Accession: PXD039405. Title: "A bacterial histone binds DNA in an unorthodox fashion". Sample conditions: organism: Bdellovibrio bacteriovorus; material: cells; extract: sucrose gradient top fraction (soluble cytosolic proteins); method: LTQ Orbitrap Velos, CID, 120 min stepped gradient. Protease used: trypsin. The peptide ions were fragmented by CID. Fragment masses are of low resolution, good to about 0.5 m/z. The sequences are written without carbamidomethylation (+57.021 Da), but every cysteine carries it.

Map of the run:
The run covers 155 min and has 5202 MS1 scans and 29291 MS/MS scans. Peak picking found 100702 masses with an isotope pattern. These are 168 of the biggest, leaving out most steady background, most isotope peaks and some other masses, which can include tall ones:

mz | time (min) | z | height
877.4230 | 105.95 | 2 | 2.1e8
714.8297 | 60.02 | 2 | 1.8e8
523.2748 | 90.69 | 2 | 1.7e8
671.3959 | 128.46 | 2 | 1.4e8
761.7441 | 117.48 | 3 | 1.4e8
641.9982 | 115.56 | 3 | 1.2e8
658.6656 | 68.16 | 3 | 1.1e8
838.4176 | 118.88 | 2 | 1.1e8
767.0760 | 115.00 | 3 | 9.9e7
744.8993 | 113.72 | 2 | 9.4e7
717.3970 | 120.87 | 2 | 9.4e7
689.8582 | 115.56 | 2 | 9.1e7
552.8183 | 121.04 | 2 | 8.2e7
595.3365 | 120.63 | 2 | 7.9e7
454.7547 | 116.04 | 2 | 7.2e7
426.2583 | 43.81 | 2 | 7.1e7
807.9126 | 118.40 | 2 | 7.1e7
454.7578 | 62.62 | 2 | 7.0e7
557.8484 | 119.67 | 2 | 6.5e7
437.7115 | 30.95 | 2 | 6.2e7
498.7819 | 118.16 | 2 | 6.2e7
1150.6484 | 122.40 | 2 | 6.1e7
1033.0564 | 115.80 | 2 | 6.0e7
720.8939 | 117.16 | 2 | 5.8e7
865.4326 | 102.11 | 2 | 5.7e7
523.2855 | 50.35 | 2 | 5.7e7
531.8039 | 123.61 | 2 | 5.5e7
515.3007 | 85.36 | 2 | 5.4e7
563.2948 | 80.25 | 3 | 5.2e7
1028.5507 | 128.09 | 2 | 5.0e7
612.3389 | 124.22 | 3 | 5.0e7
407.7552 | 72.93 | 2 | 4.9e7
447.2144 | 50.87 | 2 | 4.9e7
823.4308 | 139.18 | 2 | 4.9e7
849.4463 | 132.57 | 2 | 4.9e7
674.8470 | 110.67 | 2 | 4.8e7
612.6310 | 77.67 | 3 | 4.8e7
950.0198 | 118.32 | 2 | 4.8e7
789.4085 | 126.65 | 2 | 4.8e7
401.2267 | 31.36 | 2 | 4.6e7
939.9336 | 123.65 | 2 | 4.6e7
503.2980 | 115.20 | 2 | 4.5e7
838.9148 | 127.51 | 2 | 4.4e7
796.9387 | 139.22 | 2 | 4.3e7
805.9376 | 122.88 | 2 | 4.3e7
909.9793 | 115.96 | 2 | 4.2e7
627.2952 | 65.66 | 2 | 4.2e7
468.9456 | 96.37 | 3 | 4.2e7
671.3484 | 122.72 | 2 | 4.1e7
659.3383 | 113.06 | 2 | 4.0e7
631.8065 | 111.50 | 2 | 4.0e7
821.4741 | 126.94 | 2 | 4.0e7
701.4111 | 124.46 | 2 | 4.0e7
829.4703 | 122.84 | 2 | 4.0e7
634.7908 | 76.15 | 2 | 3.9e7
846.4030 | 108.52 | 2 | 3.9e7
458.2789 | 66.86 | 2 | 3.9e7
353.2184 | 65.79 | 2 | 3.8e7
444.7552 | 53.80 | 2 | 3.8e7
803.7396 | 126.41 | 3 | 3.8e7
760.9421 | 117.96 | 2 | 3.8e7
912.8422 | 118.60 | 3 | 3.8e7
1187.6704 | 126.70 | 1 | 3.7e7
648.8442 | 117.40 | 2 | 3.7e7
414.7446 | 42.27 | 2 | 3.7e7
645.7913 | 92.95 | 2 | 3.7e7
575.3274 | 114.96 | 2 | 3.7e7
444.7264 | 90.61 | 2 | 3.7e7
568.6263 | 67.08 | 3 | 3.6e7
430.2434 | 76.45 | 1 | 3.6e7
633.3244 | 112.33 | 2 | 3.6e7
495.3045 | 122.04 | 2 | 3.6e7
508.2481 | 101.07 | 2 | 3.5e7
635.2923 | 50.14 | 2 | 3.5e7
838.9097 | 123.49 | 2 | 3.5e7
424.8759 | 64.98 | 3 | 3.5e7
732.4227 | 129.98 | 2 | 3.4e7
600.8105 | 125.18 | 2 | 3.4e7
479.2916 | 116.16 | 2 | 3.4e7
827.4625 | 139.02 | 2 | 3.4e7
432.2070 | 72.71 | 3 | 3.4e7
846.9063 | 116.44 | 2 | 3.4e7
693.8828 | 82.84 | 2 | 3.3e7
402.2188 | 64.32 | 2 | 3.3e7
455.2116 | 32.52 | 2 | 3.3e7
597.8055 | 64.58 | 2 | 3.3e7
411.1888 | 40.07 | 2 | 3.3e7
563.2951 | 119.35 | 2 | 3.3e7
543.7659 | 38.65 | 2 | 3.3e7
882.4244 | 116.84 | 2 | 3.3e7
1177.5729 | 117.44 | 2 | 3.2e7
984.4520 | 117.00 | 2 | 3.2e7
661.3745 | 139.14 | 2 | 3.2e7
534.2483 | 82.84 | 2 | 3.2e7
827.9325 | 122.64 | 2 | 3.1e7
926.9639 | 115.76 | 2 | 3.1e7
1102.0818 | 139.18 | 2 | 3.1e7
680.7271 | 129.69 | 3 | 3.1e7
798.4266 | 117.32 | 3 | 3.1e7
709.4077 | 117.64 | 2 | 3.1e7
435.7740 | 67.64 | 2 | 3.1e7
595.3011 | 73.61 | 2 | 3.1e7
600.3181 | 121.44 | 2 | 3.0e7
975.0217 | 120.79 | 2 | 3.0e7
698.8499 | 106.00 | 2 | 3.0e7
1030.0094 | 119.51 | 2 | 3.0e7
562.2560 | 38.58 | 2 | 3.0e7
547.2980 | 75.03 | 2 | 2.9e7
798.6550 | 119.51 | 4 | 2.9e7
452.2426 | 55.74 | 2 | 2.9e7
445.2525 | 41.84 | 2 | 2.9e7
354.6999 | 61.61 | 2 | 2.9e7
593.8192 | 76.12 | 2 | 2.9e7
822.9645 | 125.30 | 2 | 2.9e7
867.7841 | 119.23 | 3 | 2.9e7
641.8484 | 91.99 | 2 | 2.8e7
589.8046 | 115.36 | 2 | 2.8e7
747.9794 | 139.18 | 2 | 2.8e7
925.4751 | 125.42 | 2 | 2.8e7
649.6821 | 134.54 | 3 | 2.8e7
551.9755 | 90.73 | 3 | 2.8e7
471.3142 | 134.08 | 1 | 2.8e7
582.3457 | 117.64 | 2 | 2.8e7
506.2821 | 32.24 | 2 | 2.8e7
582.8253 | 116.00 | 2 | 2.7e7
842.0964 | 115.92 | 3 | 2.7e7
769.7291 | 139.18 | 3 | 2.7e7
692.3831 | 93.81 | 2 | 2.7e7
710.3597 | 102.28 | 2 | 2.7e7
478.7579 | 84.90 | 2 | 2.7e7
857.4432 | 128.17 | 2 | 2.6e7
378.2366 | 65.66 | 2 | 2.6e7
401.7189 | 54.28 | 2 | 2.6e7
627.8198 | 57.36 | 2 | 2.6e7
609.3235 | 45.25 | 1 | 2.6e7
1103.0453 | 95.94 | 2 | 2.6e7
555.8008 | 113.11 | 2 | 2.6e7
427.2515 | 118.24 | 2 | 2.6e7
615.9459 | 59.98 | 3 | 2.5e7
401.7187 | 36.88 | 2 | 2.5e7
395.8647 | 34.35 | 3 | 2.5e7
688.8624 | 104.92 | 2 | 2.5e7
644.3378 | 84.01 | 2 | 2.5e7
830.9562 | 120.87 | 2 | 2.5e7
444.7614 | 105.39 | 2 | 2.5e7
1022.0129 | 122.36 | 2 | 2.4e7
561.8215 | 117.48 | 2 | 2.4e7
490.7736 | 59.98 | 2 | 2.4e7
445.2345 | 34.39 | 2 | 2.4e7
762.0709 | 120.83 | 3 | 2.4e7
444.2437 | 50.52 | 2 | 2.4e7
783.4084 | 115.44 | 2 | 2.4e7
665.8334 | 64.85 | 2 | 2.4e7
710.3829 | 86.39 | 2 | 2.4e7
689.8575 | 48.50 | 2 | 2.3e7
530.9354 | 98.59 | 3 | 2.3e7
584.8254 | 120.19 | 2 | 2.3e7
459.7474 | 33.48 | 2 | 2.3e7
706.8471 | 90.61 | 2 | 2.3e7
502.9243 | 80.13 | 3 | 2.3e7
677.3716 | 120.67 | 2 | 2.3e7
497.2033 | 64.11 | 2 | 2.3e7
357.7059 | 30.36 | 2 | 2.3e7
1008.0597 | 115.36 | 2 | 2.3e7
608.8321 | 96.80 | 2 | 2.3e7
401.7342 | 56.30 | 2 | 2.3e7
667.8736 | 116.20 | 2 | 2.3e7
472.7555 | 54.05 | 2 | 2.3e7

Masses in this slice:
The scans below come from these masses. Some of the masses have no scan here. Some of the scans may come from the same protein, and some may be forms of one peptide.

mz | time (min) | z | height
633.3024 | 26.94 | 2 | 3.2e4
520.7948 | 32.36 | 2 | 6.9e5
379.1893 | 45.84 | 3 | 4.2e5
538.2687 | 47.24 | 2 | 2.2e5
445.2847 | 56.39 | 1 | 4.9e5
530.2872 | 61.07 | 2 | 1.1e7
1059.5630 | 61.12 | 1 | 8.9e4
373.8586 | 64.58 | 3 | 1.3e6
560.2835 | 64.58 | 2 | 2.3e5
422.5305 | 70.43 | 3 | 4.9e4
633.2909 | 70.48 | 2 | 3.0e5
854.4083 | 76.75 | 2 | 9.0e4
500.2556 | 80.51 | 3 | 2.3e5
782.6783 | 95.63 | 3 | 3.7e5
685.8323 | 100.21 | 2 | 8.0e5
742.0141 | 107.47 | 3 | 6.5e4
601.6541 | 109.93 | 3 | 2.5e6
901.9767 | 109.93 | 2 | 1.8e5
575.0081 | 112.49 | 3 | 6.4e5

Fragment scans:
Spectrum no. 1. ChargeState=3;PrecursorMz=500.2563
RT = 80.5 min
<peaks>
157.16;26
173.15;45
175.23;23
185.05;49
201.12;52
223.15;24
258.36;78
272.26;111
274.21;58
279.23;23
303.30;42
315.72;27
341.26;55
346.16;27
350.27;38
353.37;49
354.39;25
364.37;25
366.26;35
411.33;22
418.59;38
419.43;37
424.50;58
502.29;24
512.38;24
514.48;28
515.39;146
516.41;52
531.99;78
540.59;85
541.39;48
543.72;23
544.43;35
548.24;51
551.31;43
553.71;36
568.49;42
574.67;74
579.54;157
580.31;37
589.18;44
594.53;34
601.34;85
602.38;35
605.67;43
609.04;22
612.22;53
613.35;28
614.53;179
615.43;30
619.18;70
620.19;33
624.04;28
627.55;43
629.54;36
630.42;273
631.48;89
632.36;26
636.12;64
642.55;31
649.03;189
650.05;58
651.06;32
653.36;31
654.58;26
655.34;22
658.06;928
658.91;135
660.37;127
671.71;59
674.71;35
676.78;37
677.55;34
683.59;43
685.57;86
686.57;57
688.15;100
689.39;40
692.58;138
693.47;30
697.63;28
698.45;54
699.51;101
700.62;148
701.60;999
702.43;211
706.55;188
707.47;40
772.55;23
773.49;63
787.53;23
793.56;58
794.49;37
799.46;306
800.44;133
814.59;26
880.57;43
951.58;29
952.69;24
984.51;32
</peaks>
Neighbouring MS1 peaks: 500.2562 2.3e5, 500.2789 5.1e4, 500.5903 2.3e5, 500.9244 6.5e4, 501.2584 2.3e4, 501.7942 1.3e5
Ion assignments: y2 +RK 303.30, y4 +LV 515.39, y5 +D 630.42, y6 +Y 793.56, y7 +S 880.57, y8 +A 951.58, y10(2+) +FE 614.53, y11(2+) +S 658.06, y12(2+) +S 701.60, b3 +PSS 272.26, b5 +FE 548.24, b7 +AS 706.55, b9 +YD 984.51, y11-H2O(2+) 649.03, y12-H2O(2+) 692.58, b6-H2O 601.34, b10-H2O(2+) or y9(2+) 540.59, y4 13C 516.41, b6-H2O 13C 602.38, y5 13C 631.48, b7 13C 707.47, y6 13C 794.49
Candidate: PSSFEASYDLVRK (0.99)

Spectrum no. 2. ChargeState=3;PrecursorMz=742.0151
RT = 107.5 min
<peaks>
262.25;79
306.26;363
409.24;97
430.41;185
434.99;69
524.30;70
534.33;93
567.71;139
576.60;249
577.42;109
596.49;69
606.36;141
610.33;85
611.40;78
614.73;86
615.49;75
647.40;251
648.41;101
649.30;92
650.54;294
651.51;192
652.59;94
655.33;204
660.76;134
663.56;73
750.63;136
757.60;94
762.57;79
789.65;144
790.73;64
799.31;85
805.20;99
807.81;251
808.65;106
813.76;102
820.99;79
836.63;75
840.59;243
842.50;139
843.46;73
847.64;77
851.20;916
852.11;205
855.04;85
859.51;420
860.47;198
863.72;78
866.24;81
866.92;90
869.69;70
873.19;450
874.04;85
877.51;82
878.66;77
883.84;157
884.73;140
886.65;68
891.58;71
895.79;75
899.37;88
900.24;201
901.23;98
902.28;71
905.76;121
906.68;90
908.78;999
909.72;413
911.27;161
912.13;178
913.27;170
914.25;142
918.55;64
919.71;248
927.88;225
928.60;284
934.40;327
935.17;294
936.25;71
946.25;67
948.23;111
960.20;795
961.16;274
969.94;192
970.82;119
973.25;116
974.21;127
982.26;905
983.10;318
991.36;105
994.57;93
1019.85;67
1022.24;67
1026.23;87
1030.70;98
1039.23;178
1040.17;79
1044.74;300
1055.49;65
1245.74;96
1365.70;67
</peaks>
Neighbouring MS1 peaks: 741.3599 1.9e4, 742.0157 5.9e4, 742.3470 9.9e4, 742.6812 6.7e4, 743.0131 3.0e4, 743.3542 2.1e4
Ion assignments: y2 +MR 306.26, y4 +VE 534.33, y5 +I 647.40, y6 +D 762.57, y7 +P 859.51, y7(2+) 430.41, y10(2+) +FRH 650.54, y12(2+) +SL 750.63, y13(2+) +N 807.81, y14(2+) +S 851.20, y15(2+) +D 908.78, y16(2+) +F 982.26, y16(3+) 655.33, y17(2+) +N 1039.23, b2 +M[Oxidation]N 262.25, b3 +F 409.24, b4 +D 524.30, b10(2+) 614.73, b11 +H 1365.70, b13(2+) +PD 789.65, b15(2+) +IV 895.79, b16(2+) +E 960.20, b9-NH3 1055.49, b15-H2O(2+) 886.65, y5 13C 648.41, y7 13C 860.47
Candidate: M[Oxidation]NFDSNSLFRHPDIVEMR (0.99)

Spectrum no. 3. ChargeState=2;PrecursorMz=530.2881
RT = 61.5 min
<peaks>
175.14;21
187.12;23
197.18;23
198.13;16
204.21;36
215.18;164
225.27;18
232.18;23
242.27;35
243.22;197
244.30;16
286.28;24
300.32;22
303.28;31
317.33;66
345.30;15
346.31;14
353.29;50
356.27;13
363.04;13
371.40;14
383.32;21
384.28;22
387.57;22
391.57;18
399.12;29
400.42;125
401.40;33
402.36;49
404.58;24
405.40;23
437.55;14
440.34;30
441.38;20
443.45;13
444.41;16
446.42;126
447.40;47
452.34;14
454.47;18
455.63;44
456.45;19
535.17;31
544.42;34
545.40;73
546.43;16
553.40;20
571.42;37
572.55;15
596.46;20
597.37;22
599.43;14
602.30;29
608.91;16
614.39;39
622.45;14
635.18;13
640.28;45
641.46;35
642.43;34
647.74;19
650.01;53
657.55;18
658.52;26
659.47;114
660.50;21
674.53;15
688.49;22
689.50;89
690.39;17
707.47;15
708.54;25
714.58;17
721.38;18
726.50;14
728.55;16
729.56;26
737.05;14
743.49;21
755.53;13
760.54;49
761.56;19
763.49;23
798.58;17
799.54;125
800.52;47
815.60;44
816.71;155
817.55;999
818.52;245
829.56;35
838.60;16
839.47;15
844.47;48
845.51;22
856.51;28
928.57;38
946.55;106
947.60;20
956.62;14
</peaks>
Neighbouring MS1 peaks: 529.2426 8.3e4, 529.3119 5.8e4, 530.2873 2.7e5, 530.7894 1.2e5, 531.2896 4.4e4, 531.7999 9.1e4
Ion assignments: y2 +GK 204.21, y3 +L 317.33, y4 +E 446.42, y5 +V 545.40, y6 +N 659.47, y7 +T 760.54, y8 +G 817.55, y9 +E 946.55, b2 +LE 243.22, b6 614.39, b8 +EL 856.51, y8-H2O 799.54, y8-H2O(2+) 400.42, y9-H2O 928.57, b4-H2O 383.32, b6-H2O 596.46, b6-NH3 597.37, a2 215.18, y4 13C 447.40, y5 13C 546.43, y6 13C 660.50, y7 13C 761.56, y8 13C 818.52, y9 13C 947.60
Candidate: LEGTNVELGK (0.99)

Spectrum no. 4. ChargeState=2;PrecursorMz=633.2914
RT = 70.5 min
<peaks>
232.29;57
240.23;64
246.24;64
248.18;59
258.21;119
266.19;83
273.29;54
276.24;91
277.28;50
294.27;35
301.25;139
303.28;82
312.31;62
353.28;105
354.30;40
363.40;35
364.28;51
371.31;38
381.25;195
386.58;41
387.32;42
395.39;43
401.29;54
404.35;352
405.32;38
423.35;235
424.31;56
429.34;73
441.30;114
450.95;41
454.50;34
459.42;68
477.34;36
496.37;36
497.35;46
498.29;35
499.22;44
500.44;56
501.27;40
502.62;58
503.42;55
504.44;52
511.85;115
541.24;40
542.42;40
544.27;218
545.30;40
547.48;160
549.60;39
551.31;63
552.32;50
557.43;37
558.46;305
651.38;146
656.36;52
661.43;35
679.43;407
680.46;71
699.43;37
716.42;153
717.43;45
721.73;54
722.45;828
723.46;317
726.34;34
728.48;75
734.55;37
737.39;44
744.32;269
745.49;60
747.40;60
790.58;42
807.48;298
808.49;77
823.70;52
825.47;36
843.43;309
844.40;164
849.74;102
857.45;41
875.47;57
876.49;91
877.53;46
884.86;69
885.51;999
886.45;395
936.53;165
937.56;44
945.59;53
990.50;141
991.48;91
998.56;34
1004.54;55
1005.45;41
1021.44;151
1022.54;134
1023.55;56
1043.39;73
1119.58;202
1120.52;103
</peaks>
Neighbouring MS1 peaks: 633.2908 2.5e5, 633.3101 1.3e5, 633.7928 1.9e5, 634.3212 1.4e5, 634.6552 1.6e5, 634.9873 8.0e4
Ion assignments: y2 +EK 276.24, y3 +F 423.35, y5 +EV 651.38, y6 +A 722.45, y7 +Y 885.51, y8 +H 1022.54, y8(2+) 511.85, y9(2+) +A 547.48, b4 381.25, b5 +Y 544.27, b7 +AE 744.32, b8 +V 843.43, b9 +F 990.50, b10 +E 1119.58, y2-H2O 258.21, y8-H2O 1004.54, b7-H2O 726.34, b8-H2O 825.47, y3 13C 424.31, b5 13C 545.30, y6 13C 723.46, b7 13C 745.49, b8 13C 844.40, y7 13C 886.45, b9 13C 991.48, y8 13C 1023.55, b10 13C 1120.52
Candidate: DGAHYAEVFEK (0.99)

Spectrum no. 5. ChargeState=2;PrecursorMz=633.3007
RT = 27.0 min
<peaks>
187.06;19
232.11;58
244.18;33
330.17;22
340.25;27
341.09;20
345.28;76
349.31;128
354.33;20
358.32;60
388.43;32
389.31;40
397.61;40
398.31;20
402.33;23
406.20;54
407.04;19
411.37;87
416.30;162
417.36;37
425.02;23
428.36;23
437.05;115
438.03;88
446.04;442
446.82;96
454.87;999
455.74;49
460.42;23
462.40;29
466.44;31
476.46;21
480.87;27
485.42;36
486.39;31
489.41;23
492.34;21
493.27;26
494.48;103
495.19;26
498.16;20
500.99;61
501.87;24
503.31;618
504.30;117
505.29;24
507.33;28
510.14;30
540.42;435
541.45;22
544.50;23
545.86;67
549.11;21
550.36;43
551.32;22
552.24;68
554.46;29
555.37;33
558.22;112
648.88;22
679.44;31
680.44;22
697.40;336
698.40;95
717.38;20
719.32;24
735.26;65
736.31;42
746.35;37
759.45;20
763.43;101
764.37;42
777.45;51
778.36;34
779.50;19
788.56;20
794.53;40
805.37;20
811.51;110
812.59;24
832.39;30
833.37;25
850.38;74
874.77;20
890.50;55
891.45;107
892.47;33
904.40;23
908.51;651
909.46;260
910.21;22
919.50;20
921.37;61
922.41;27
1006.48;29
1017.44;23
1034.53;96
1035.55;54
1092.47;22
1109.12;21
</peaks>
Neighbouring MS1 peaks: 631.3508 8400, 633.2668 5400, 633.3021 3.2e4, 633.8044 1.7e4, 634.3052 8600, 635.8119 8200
Ion assignments: none made
Candidate: unknown

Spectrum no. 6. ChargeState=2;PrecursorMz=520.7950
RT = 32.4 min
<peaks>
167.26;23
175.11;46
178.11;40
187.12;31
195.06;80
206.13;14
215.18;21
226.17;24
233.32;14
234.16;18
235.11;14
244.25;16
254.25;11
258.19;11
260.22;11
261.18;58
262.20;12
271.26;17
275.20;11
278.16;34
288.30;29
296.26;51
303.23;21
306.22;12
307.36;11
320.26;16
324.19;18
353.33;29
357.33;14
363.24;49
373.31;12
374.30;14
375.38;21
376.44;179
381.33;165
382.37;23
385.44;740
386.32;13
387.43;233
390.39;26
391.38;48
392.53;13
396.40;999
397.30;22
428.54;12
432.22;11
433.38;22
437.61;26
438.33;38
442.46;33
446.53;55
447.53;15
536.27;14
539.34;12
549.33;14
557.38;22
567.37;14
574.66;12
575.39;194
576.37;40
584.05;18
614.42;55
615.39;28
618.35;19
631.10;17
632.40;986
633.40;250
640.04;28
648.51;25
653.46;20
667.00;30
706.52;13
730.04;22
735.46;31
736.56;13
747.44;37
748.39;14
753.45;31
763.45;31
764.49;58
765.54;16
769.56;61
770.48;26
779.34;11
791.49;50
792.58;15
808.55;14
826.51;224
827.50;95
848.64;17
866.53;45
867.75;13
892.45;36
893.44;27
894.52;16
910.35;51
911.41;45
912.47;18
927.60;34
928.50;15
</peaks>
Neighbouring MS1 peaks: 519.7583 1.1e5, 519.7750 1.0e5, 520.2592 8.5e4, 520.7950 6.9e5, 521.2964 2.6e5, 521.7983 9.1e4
Ion assignments: y1 +R 175.11, y3 +VI 387.43, y5 +TS 575.39, y6 +G 632.40, y7 +H 769.56, y7(2+) 385.44, y8 +G 826.51, y9 +T 927.60, b2 +IT 215.18, b8 753.45, b9 +I 866.53, y5-H2O 557.38, y6-H2O 614.42, y7-H2O(2+) 376.44, b8-H2O 735.46, a2 187.12, a4 381.33, a5 438.33, y5 13C 576.37, y6 13C 633.40, b8-H2O 13C 736.56, y7 13C 770.48, y8 13C 827.50, y9 13C 928.50
Candidate: ITGHGTSVIR (0.99)

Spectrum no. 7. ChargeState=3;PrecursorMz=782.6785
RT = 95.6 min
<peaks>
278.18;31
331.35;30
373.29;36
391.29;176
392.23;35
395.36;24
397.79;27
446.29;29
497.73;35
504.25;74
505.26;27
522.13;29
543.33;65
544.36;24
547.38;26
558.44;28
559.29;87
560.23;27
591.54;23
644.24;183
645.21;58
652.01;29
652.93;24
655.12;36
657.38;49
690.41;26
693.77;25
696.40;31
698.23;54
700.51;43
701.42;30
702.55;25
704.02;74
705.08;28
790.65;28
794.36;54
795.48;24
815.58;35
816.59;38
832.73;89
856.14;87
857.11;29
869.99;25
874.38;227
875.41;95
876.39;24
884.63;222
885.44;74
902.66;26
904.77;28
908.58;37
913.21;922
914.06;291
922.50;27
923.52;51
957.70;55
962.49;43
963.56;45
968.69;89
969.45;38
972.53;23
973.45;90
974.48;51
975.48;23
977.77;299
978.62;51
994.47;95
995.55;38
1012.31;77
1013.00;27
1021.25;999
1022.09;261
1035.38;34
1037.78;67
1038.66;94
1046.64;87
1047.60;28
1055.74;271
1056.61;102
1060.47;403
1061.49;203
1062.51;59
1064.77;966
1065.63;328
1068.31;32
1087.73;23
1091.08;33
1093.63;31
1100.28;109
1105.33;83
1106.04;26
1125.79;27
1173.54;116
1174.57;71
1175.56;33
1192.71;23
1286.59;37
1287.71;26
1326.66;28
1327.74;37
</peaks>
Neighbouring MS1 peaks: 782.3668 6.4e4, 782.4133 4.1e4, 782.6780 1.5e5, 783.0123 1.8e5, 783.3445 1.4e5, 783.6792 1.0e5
Ion assignments: y3 +AIK 331.35, y4 +D 446.29, y5 +P 543.33, y6 +N 657.38, y7 +H 794.36, y8 +E 923.52, y9 +A 994.47, y10 +V 1093.63, y15(2+) 856.14, y16(2+) +G 884.63, y17(2+) +G 913.21, y18(2+) +E 977.77, y19(2+) +S 1021.25, y20(2+) +S 1064.77, b5 522.13, y18-H2O(2+) 968.69, y20-H2O(2+) 1055.74, a3 278.18, y21(2+) or b21(2+) 1100.28, y5 13C 544.36, y7 13C 795.48
Candidate: M[Oxidation]ASSEGGMDIEEVAEHNPDAIK (0.99)

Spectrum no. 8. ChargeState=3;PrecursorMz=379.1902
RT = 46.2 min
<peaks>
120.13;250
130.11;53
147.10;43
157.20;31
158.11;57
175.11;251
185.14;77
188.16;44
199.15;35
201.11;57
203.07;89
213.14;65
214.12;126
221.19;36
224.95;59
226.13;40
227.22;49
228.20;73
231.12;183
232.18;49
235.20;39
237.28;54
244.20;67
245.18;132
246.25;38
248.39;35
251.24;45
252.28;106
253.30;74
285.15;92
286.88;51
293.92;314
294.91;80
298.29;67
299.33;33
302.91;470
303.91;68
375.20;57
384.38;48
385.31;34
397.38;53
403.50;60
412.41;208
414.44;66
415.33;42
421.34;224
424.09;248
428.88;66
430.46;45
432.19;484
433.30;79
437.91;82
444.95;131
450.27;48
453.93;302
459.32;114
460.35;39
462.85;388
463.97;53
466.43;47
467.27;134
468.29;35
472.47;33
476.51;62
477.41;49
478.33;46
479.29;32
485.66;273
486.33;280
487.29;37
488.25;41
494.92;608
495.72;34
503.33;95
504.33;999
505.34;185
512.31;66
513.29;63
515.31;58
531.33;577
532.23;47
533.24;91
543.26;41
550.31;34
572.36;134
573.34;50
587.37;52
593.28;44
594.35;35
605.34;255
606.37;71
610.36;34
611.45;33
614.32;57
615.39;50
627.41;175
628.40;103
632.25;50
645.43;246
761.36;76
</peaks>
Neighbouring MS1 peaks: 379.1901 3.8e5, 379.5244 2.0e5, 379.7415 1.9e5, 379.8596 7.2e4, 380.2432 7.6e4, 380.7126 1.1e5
Ion assignments: y1 +R 175.11, y3 +LS 375.20, y4 +E 504.33, y5 +T 605.34, y5(2+) 302.91, y7(2+) +HV 421.34, y8(2+) +M[Oxidation] 494.92, b3 +FM[Oxidation]H 432.19, b4 +V 531.33, b5 +T 632.25, b6 +E 761.36, b7(2+) +L 437.91, y2-NH3 245.18, y7-H2O(2+) 412.41, imm F 120.13, b3 13C 433.30, y4 13C 505.34, b4 13C 532.23, y5 13C 606.37
Candidate: FM[Oxidation]HVTELSR (0.99)

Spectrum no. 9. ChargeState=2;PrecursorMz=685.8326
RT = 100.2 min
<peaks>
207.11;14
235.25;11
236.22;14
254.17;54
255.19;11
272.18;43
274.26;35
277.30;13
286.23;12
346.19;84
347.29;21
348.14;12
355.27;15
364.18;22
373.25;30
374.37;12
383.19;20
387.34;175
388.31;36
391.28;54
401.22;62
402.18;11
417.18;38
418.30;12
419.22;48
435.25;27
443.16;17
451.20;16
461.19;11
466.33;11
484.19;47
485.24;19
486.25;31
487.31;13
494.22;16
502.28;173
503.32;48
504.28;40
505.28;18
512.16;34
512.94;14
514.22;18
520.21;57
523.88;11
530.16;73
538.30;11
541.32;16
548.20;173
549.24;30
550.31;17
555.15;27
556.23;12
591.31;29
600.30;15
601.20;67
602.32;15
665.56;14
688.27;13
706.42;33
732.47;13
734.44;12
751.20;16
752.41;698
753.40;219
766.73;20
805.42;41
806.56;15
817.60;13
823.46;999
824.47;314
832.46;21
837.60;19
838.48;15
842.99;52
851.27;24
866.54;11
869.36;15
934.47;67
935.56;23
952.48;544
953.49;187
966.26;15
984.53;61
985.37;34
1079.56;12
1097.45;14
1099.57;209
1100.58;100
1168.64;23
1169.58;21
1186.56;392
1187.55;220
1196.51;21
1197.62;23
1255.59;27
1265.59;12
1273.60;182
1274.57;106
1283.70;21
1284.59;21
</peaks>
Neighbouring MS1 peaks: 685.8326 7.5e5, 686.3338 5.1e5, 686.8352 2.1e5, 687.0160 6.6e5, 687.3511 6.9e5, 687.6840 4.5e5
Against scan 1, this peptide measures about 128.10 Da lighter. Shared peaks include that scan's b3, b5, b7 and b9. Moved by the same mass: that scan's y4 to 387.34 (y3 here), y5 to 502.28 (y4 here), y7 to 752.41 (y6 here), y8 to 823.46 (y7 here).
Ion assignments: y2 +VR 274.26, y3 +L 387.34, y4 +D 502.28, y6 +SY 752.41, y7 +A 823.46, y8 +E 952.48, y9 +F 1099.57, y10 +S 1186.56, y11 +S 1273.60, b3 +PSS 272.18, b4 +F 419.22, b5 +E 548.20, b7 +AS 706.42, b9 +YD 984.53, b11 +LV 1196.51, y7-H2O 805.42, y8-H2O 934.47, y11-H2O 1255.59, b3-H2O 254.17, b4-H2O 401.22, b5-H2O 530.16, b6-H2O 601.20, b8-H2O 851.27, a4 391.28, a5 520.21, a6 591.31, y3 13C 388.31, b4-H2O 13C 402.18, y4 13C 503.32, b5 13C 549.24, b6-H2O 13C 602.32, y6 13C 753.40, y7-H2O 13C 806.56, y7 13C 824.47, y8-H2O 13C 935.56, y8 13C 953.49, b9 13C 985.37, y9 13C 1100.58, y10 13C 1187.55, y11 13C 1274.57
Candidate: PSSFEASYDLVR (0.99)

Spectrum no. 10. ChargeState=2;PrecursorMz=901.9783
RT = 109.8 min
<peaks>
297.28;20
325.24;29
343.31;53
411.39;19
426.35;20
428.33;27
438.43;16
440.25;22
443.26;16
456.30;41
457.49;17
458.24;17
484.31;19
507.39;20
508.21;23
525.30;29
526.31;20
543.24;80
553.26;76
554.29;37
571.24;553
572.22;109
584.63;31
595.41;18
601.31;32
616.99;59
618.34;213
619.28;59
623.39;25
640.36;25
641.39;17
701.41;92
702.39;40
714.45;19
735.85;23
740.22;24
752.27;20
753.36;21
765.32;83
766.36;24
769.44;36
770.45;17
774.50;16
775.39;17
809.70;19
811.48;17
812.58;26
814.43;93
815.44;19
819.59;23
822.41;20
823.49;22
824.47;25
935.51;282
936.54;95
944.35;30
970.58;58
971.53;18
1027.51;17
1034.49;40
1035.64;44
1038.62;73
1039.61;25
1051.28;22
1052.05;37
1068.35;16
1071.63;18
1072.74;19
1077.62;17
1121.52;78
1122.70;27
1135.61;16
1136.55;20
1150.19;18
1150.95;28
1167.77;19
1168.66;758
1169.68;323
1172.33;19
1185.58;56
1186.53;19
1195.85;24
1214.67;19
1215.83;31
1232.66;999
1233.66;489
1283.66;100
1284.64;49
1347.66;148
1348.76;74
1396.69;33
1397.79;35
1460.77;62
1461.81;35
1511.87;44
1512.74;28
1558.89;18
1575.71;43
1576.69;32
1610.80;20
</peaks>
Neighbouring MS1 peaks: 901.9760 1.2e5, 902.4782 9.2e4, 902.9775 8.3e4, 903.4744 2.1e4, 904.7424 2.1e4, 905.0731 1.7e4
Ion assignments: y5 618.34, y6 +M[Oxidation] 765.32, y8 +GL 935.51, y9 +V 1034.49, y11 +PT 1232.66, y11(2+) 616.99, y12 +D 1347.66, y13 +I 1460.77, y14 +D 1575.71, b3 +KVD 343.31, b4 +I 456.30, b5 +D 571.24, b7 +PT 769.44, b10 +VGL 1038.62, b11 +M[Oxidation] 1185.58, y5-NH3 601.31, b3-H2O 325.24, b5-H2O 553.26, b11-NH3 1168.66, a4 428.33, a5 543.24, a6 640.36, b4 13C 457.49, b5 13C 572.22, y5 13C 619.28, y6 13C 766.36, b7 13C 770.45, y8 13C 936.54, b10 13C 1039.61, b11-NH3 13C 1169.68, b11 13C 1186.53, y11 13C 1233.66, y12 13C 1348.76, y13 13C 1461.81, y14 13C 1576.69
Candidate: KVDIDPTVGLM[Oxidation]PFQAR (0.99)

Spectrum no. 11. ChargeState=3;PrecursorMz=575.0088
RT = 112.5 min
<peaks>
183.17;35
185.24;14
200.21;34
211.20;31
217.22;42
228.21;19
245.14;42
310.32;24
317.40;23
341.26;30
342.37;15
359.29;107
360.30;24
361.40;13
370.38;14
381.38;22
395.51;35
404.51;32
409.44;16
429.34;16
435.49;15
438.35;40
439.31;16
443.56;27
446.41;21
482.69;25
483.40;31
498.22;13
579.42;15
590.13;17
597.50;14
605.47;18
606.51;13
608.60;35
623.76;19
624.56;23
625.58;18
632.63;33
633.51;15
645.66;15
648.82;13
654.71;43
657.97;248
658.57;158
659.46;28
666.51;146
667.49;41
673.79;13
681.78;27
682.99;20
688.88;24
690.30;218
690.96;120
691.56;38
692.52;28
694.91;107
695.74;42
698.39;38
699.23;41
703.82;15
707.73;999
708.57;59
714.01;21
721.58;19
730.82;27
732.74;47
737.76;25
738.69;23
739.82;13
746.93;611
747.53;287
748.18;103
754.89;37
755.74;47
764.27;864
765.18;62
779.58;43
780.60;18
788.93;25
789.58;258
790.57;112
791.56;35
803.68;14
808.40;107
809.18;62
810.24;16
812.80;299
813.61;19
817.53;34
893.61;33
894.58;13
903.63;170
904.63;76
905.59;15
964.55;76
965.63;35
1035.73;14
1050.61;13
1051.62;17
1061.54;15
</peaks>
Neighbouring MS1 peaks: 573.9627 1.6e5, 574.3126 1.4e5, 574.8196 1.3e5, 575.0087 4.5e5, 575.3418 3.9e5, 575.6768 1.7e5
Ion assignments: y4 446.41, y8 817.53, y12(2+) 657.97, y13(2+) +V 707.73, y14(2+) +L 764.27, y15(2+) +P 812.80, b3 +VPL 310.32, b15(2+) 788.93, b13-H2O(2+) 694.91
Candidate: VPLVVRLEGTNVELGK (0.99)

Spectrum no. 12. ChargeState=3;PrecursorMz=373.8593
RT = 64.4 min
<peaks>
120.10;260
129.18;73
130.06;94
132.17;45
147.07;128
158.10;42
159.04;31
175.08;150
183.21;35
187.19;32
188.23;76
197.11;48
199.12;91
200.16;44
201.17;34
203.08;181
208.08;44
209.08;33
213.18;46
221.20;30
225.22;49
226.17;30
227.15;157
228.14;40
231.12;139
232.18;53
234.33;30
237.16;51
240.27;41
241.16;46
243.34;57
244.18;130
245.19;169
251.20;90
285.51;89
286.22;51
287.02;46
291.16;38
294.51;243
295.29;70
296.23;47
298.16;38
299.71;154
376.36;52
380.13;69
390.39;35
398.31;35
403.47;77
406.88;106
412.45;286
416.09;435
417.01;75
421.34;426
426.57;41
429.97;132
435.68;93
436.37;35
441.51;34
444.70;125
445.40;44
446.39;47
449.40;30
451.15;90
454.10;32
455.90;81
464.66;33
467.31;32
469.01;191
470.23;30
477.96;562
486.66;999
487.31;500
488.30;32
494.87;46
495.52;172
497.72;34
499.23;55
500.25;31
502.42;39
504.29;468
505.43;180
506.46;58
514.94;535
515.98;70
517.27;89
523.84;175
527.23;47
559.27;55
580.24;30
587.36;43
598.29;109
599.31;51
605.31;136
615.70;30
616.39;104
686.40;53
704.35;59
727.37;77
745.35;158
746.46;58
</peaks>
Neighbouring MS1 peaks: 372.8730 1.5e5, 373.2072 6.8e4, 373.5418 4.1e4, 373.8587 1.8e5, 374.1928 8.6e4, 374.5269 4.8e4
Relative to scan 8, the neutral mass is about 15.99 Da lighter. The peaks in common include scan 8's y1, y4, y5 and y7(2+). Shifted by that mass, divided by the ion's charge: scan 8's b3 to 416.09, b5 to 616.39, b6 to 745.35, b7(2+) to 429.97, y8(2+) to 486.66.
Ion assignments: y1 +R 175.08, y4 +ELS 504.29, y5 +T 605.31, y6 +V 704.35, y7(2+) +H 421.34, y8(2+) +M 486.66, b3 +FMH 416.09, b5 +VT 616.39, b6 +E 745.35, b7(2+) +L 429.97, y8-H2O(2+) 477.96, b5-H2O 598.29, b5-H2O(2+) 299.71, a2 251.20, imm F 120.10, b3 13C 417.01, y4 13C 505.43, b5-H2O 13C 599.31, b6 13C 746.46
Candidate: FMHVTELSR (0.99)

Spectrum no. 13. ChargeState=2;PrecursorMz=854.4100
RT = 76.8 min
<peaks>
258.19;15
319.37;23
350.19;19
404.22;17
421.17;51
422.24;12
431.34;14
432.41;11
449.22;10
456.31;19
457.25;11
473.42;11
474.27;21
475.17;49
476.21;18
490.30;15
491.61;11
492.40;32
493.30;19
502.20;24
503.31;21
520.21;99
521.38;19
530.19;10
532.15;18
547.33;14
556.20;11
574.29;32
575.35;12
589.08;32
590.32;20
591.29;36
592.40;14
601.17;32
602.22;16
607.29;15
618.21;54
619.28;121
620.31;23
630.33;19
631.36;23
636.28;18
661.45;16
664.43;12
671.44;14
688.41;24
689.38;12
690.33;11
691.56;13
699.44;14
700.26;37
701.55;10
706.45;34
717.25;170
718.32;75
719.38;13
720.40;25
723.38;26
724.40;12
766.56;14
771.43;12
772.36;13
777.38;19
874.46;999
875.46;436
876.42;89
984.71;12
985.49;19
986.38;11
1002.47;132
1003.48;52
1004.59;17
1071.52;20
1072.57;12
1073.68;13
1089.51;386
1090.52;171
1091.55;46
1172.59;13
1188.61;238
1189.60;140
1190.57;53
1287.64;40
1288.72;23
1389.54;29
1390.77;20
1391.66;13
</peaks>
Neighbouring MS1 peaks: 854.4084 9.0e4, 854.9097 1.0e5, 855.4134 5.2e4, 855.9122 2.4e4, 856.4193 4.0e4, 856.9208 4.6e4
Ion assignments: y5 503.31, y7 +GC 720.40, y9 +PG 874.46, y10 +Q 1002.47, y11 +S 1089.51, y12 +V 1188.61, y13 +V 1287.64, b4 421.17, b5 +V 520.21, b6 +V 619.28, b7 +S 706.45, b14 1389.54, b5-H2O 502.20, b6-H2O 601.17, b7-H2O 688.41, a6 591.29, b4 13C 422.24, b5 13C 521.38, b6-H2O 13C 602.22, b6 13C 620.31, b7-H2O 13C 689.38, y9 13C 875.46, y10 13C 1003.48, y11 13C 1090.52, y12 13C 1189.60, y13 13C 1288.72
Candidate: YGEAVVSQPGGCAIGSR (0.99)

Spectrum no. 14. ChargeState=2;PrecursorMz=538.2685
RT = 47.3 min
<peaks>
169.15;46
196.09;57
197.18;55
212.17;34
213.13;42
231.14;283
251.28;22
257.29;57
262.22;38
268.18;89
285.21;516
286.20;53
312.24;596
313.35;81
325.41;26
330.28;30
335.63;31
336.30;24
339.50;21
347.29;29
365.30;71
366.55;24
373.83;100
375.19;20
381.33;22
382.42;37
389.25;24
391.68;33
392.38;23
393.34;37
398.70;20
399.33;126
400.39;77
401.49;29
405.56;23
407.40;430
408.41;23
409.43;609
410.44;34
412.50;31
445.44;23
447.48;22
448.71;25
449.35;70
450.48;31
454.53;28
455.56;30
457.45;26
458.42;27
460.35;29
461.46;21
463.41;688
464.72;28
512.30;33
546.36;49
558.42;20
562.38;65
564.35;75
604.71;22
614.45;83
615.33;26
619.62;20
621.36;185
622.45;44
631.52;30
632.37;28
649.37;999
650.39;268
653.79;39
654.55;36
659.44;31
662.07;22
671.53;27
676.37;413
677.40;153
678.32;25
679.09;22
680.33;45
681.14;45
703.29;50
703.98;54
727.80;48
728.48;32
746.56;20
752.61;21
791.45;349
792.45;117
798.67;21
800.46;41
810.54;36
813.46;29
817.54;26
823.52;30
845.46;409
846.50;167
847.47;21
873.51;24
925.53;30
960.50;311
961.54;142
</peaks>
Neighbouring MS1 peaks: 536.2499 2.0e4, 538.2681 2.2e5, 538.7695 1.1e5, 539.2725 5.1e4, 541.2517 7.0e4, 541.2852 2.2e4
Ion assignments: y2 +DP 231.14, y3 +V 330.28, y5 +HP 564.35, y6 +I 677.40, y7 +N 791.45, b2 +FH 285.21, b3 +N 399.33, b4 +I 512.30, b5 +H 649.37, b6(2+) +P 373.83, b7 +V 845.46, b8 +D 960.50, y2-H2O 213.13, y3-H2O 312.24, y6-H2O 659.44, b2-NH3 268.18, b6-H2O 728.48, a5 621.36, b5 13C 650.39, y6 13C 678.32, y7 13C 792.45, b7 13C 846.50, b8 13C 961.54
Candidate: FHNIHPVDP (0.99)

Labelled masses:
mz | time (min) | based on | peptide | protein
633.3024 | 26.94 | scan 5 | unknown | -
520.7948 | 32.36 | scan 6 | ITGHGTSVIR | murA
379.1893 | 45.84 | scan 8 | FM[Oxidation]HVTELSR | murA
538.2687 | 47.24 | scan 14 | FHNIHPVDP | Amino acid ABC transporter, periplasmic amino acid-binding (Q6MLC3)
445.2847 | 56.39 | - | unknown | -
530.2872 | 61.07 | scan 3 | LEGTNVELGK | sucC
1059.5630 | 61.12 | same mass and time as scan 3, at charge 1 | LEGTNVELGK | sucC
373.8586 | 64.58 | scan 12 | FMHVTELSR | murA
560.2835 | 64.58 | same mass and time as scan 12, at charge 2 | FMHVTELSR | murA
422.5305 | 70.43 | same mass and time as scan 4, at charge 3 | DGAHYAEVFEK | Amino acid ABC transporter, periplasmic amino acid-binding (Q6MLC3)
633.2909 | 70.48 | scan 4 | DGAHYAEVFEK | Amino acid ABC transporter, periplasmic amino acid-binding (Q6MLC3)
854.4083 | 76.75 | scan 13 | YGEAVVSQPGGCAIGSR | murA
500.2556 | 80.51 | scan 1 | PSSFEASYDLVRK | murA
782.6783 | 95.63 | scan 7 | M[Oxidation]ASSEGGMDIEEVAEHNPDAIK | sucC
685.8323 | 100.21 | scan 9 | PSSFEASYDLVR | murA
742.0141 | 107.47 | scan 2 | M[Oxidation]NFDSNSLFRHPDIVEMR | sucC
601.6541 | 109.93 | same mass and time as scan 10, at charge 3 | KVDIDPTVGLM[Oxidation]PFQAR | sucC
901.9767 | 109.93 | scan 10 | KVDIDPTVGLM[Oxidation]PFQAR | sucC
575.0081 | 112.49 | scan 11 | VPLVVRLEGTNVELGK | sucC

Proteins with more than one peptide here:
- Scans 1, 6, 8, 9, 12 and 13: 5 peptides of UDP-N-acetylglucosamine 1-carboxyvinyltransferase (murA, Q6MRK7). These scans cover residues 75-87, 102-118, 202-211 and 328-336 of its 414 residues.
- Scans 2, 3, 7, 10 and 11: 5 peptides of Succinate--CoA ligase [ADP-forming] subunit beta (sucC, Q6MGW1). These scans cover residues 124-161, 216-233 and 343-358 of its 387 residues.
- Scans 4 and 14: 2 peptides of Amino acid ABC transporter, periplasmic amino acid-binding (Bd2089, Q6MLC3). These scans cover residues 221-231 and 249-257 of its 257 residues.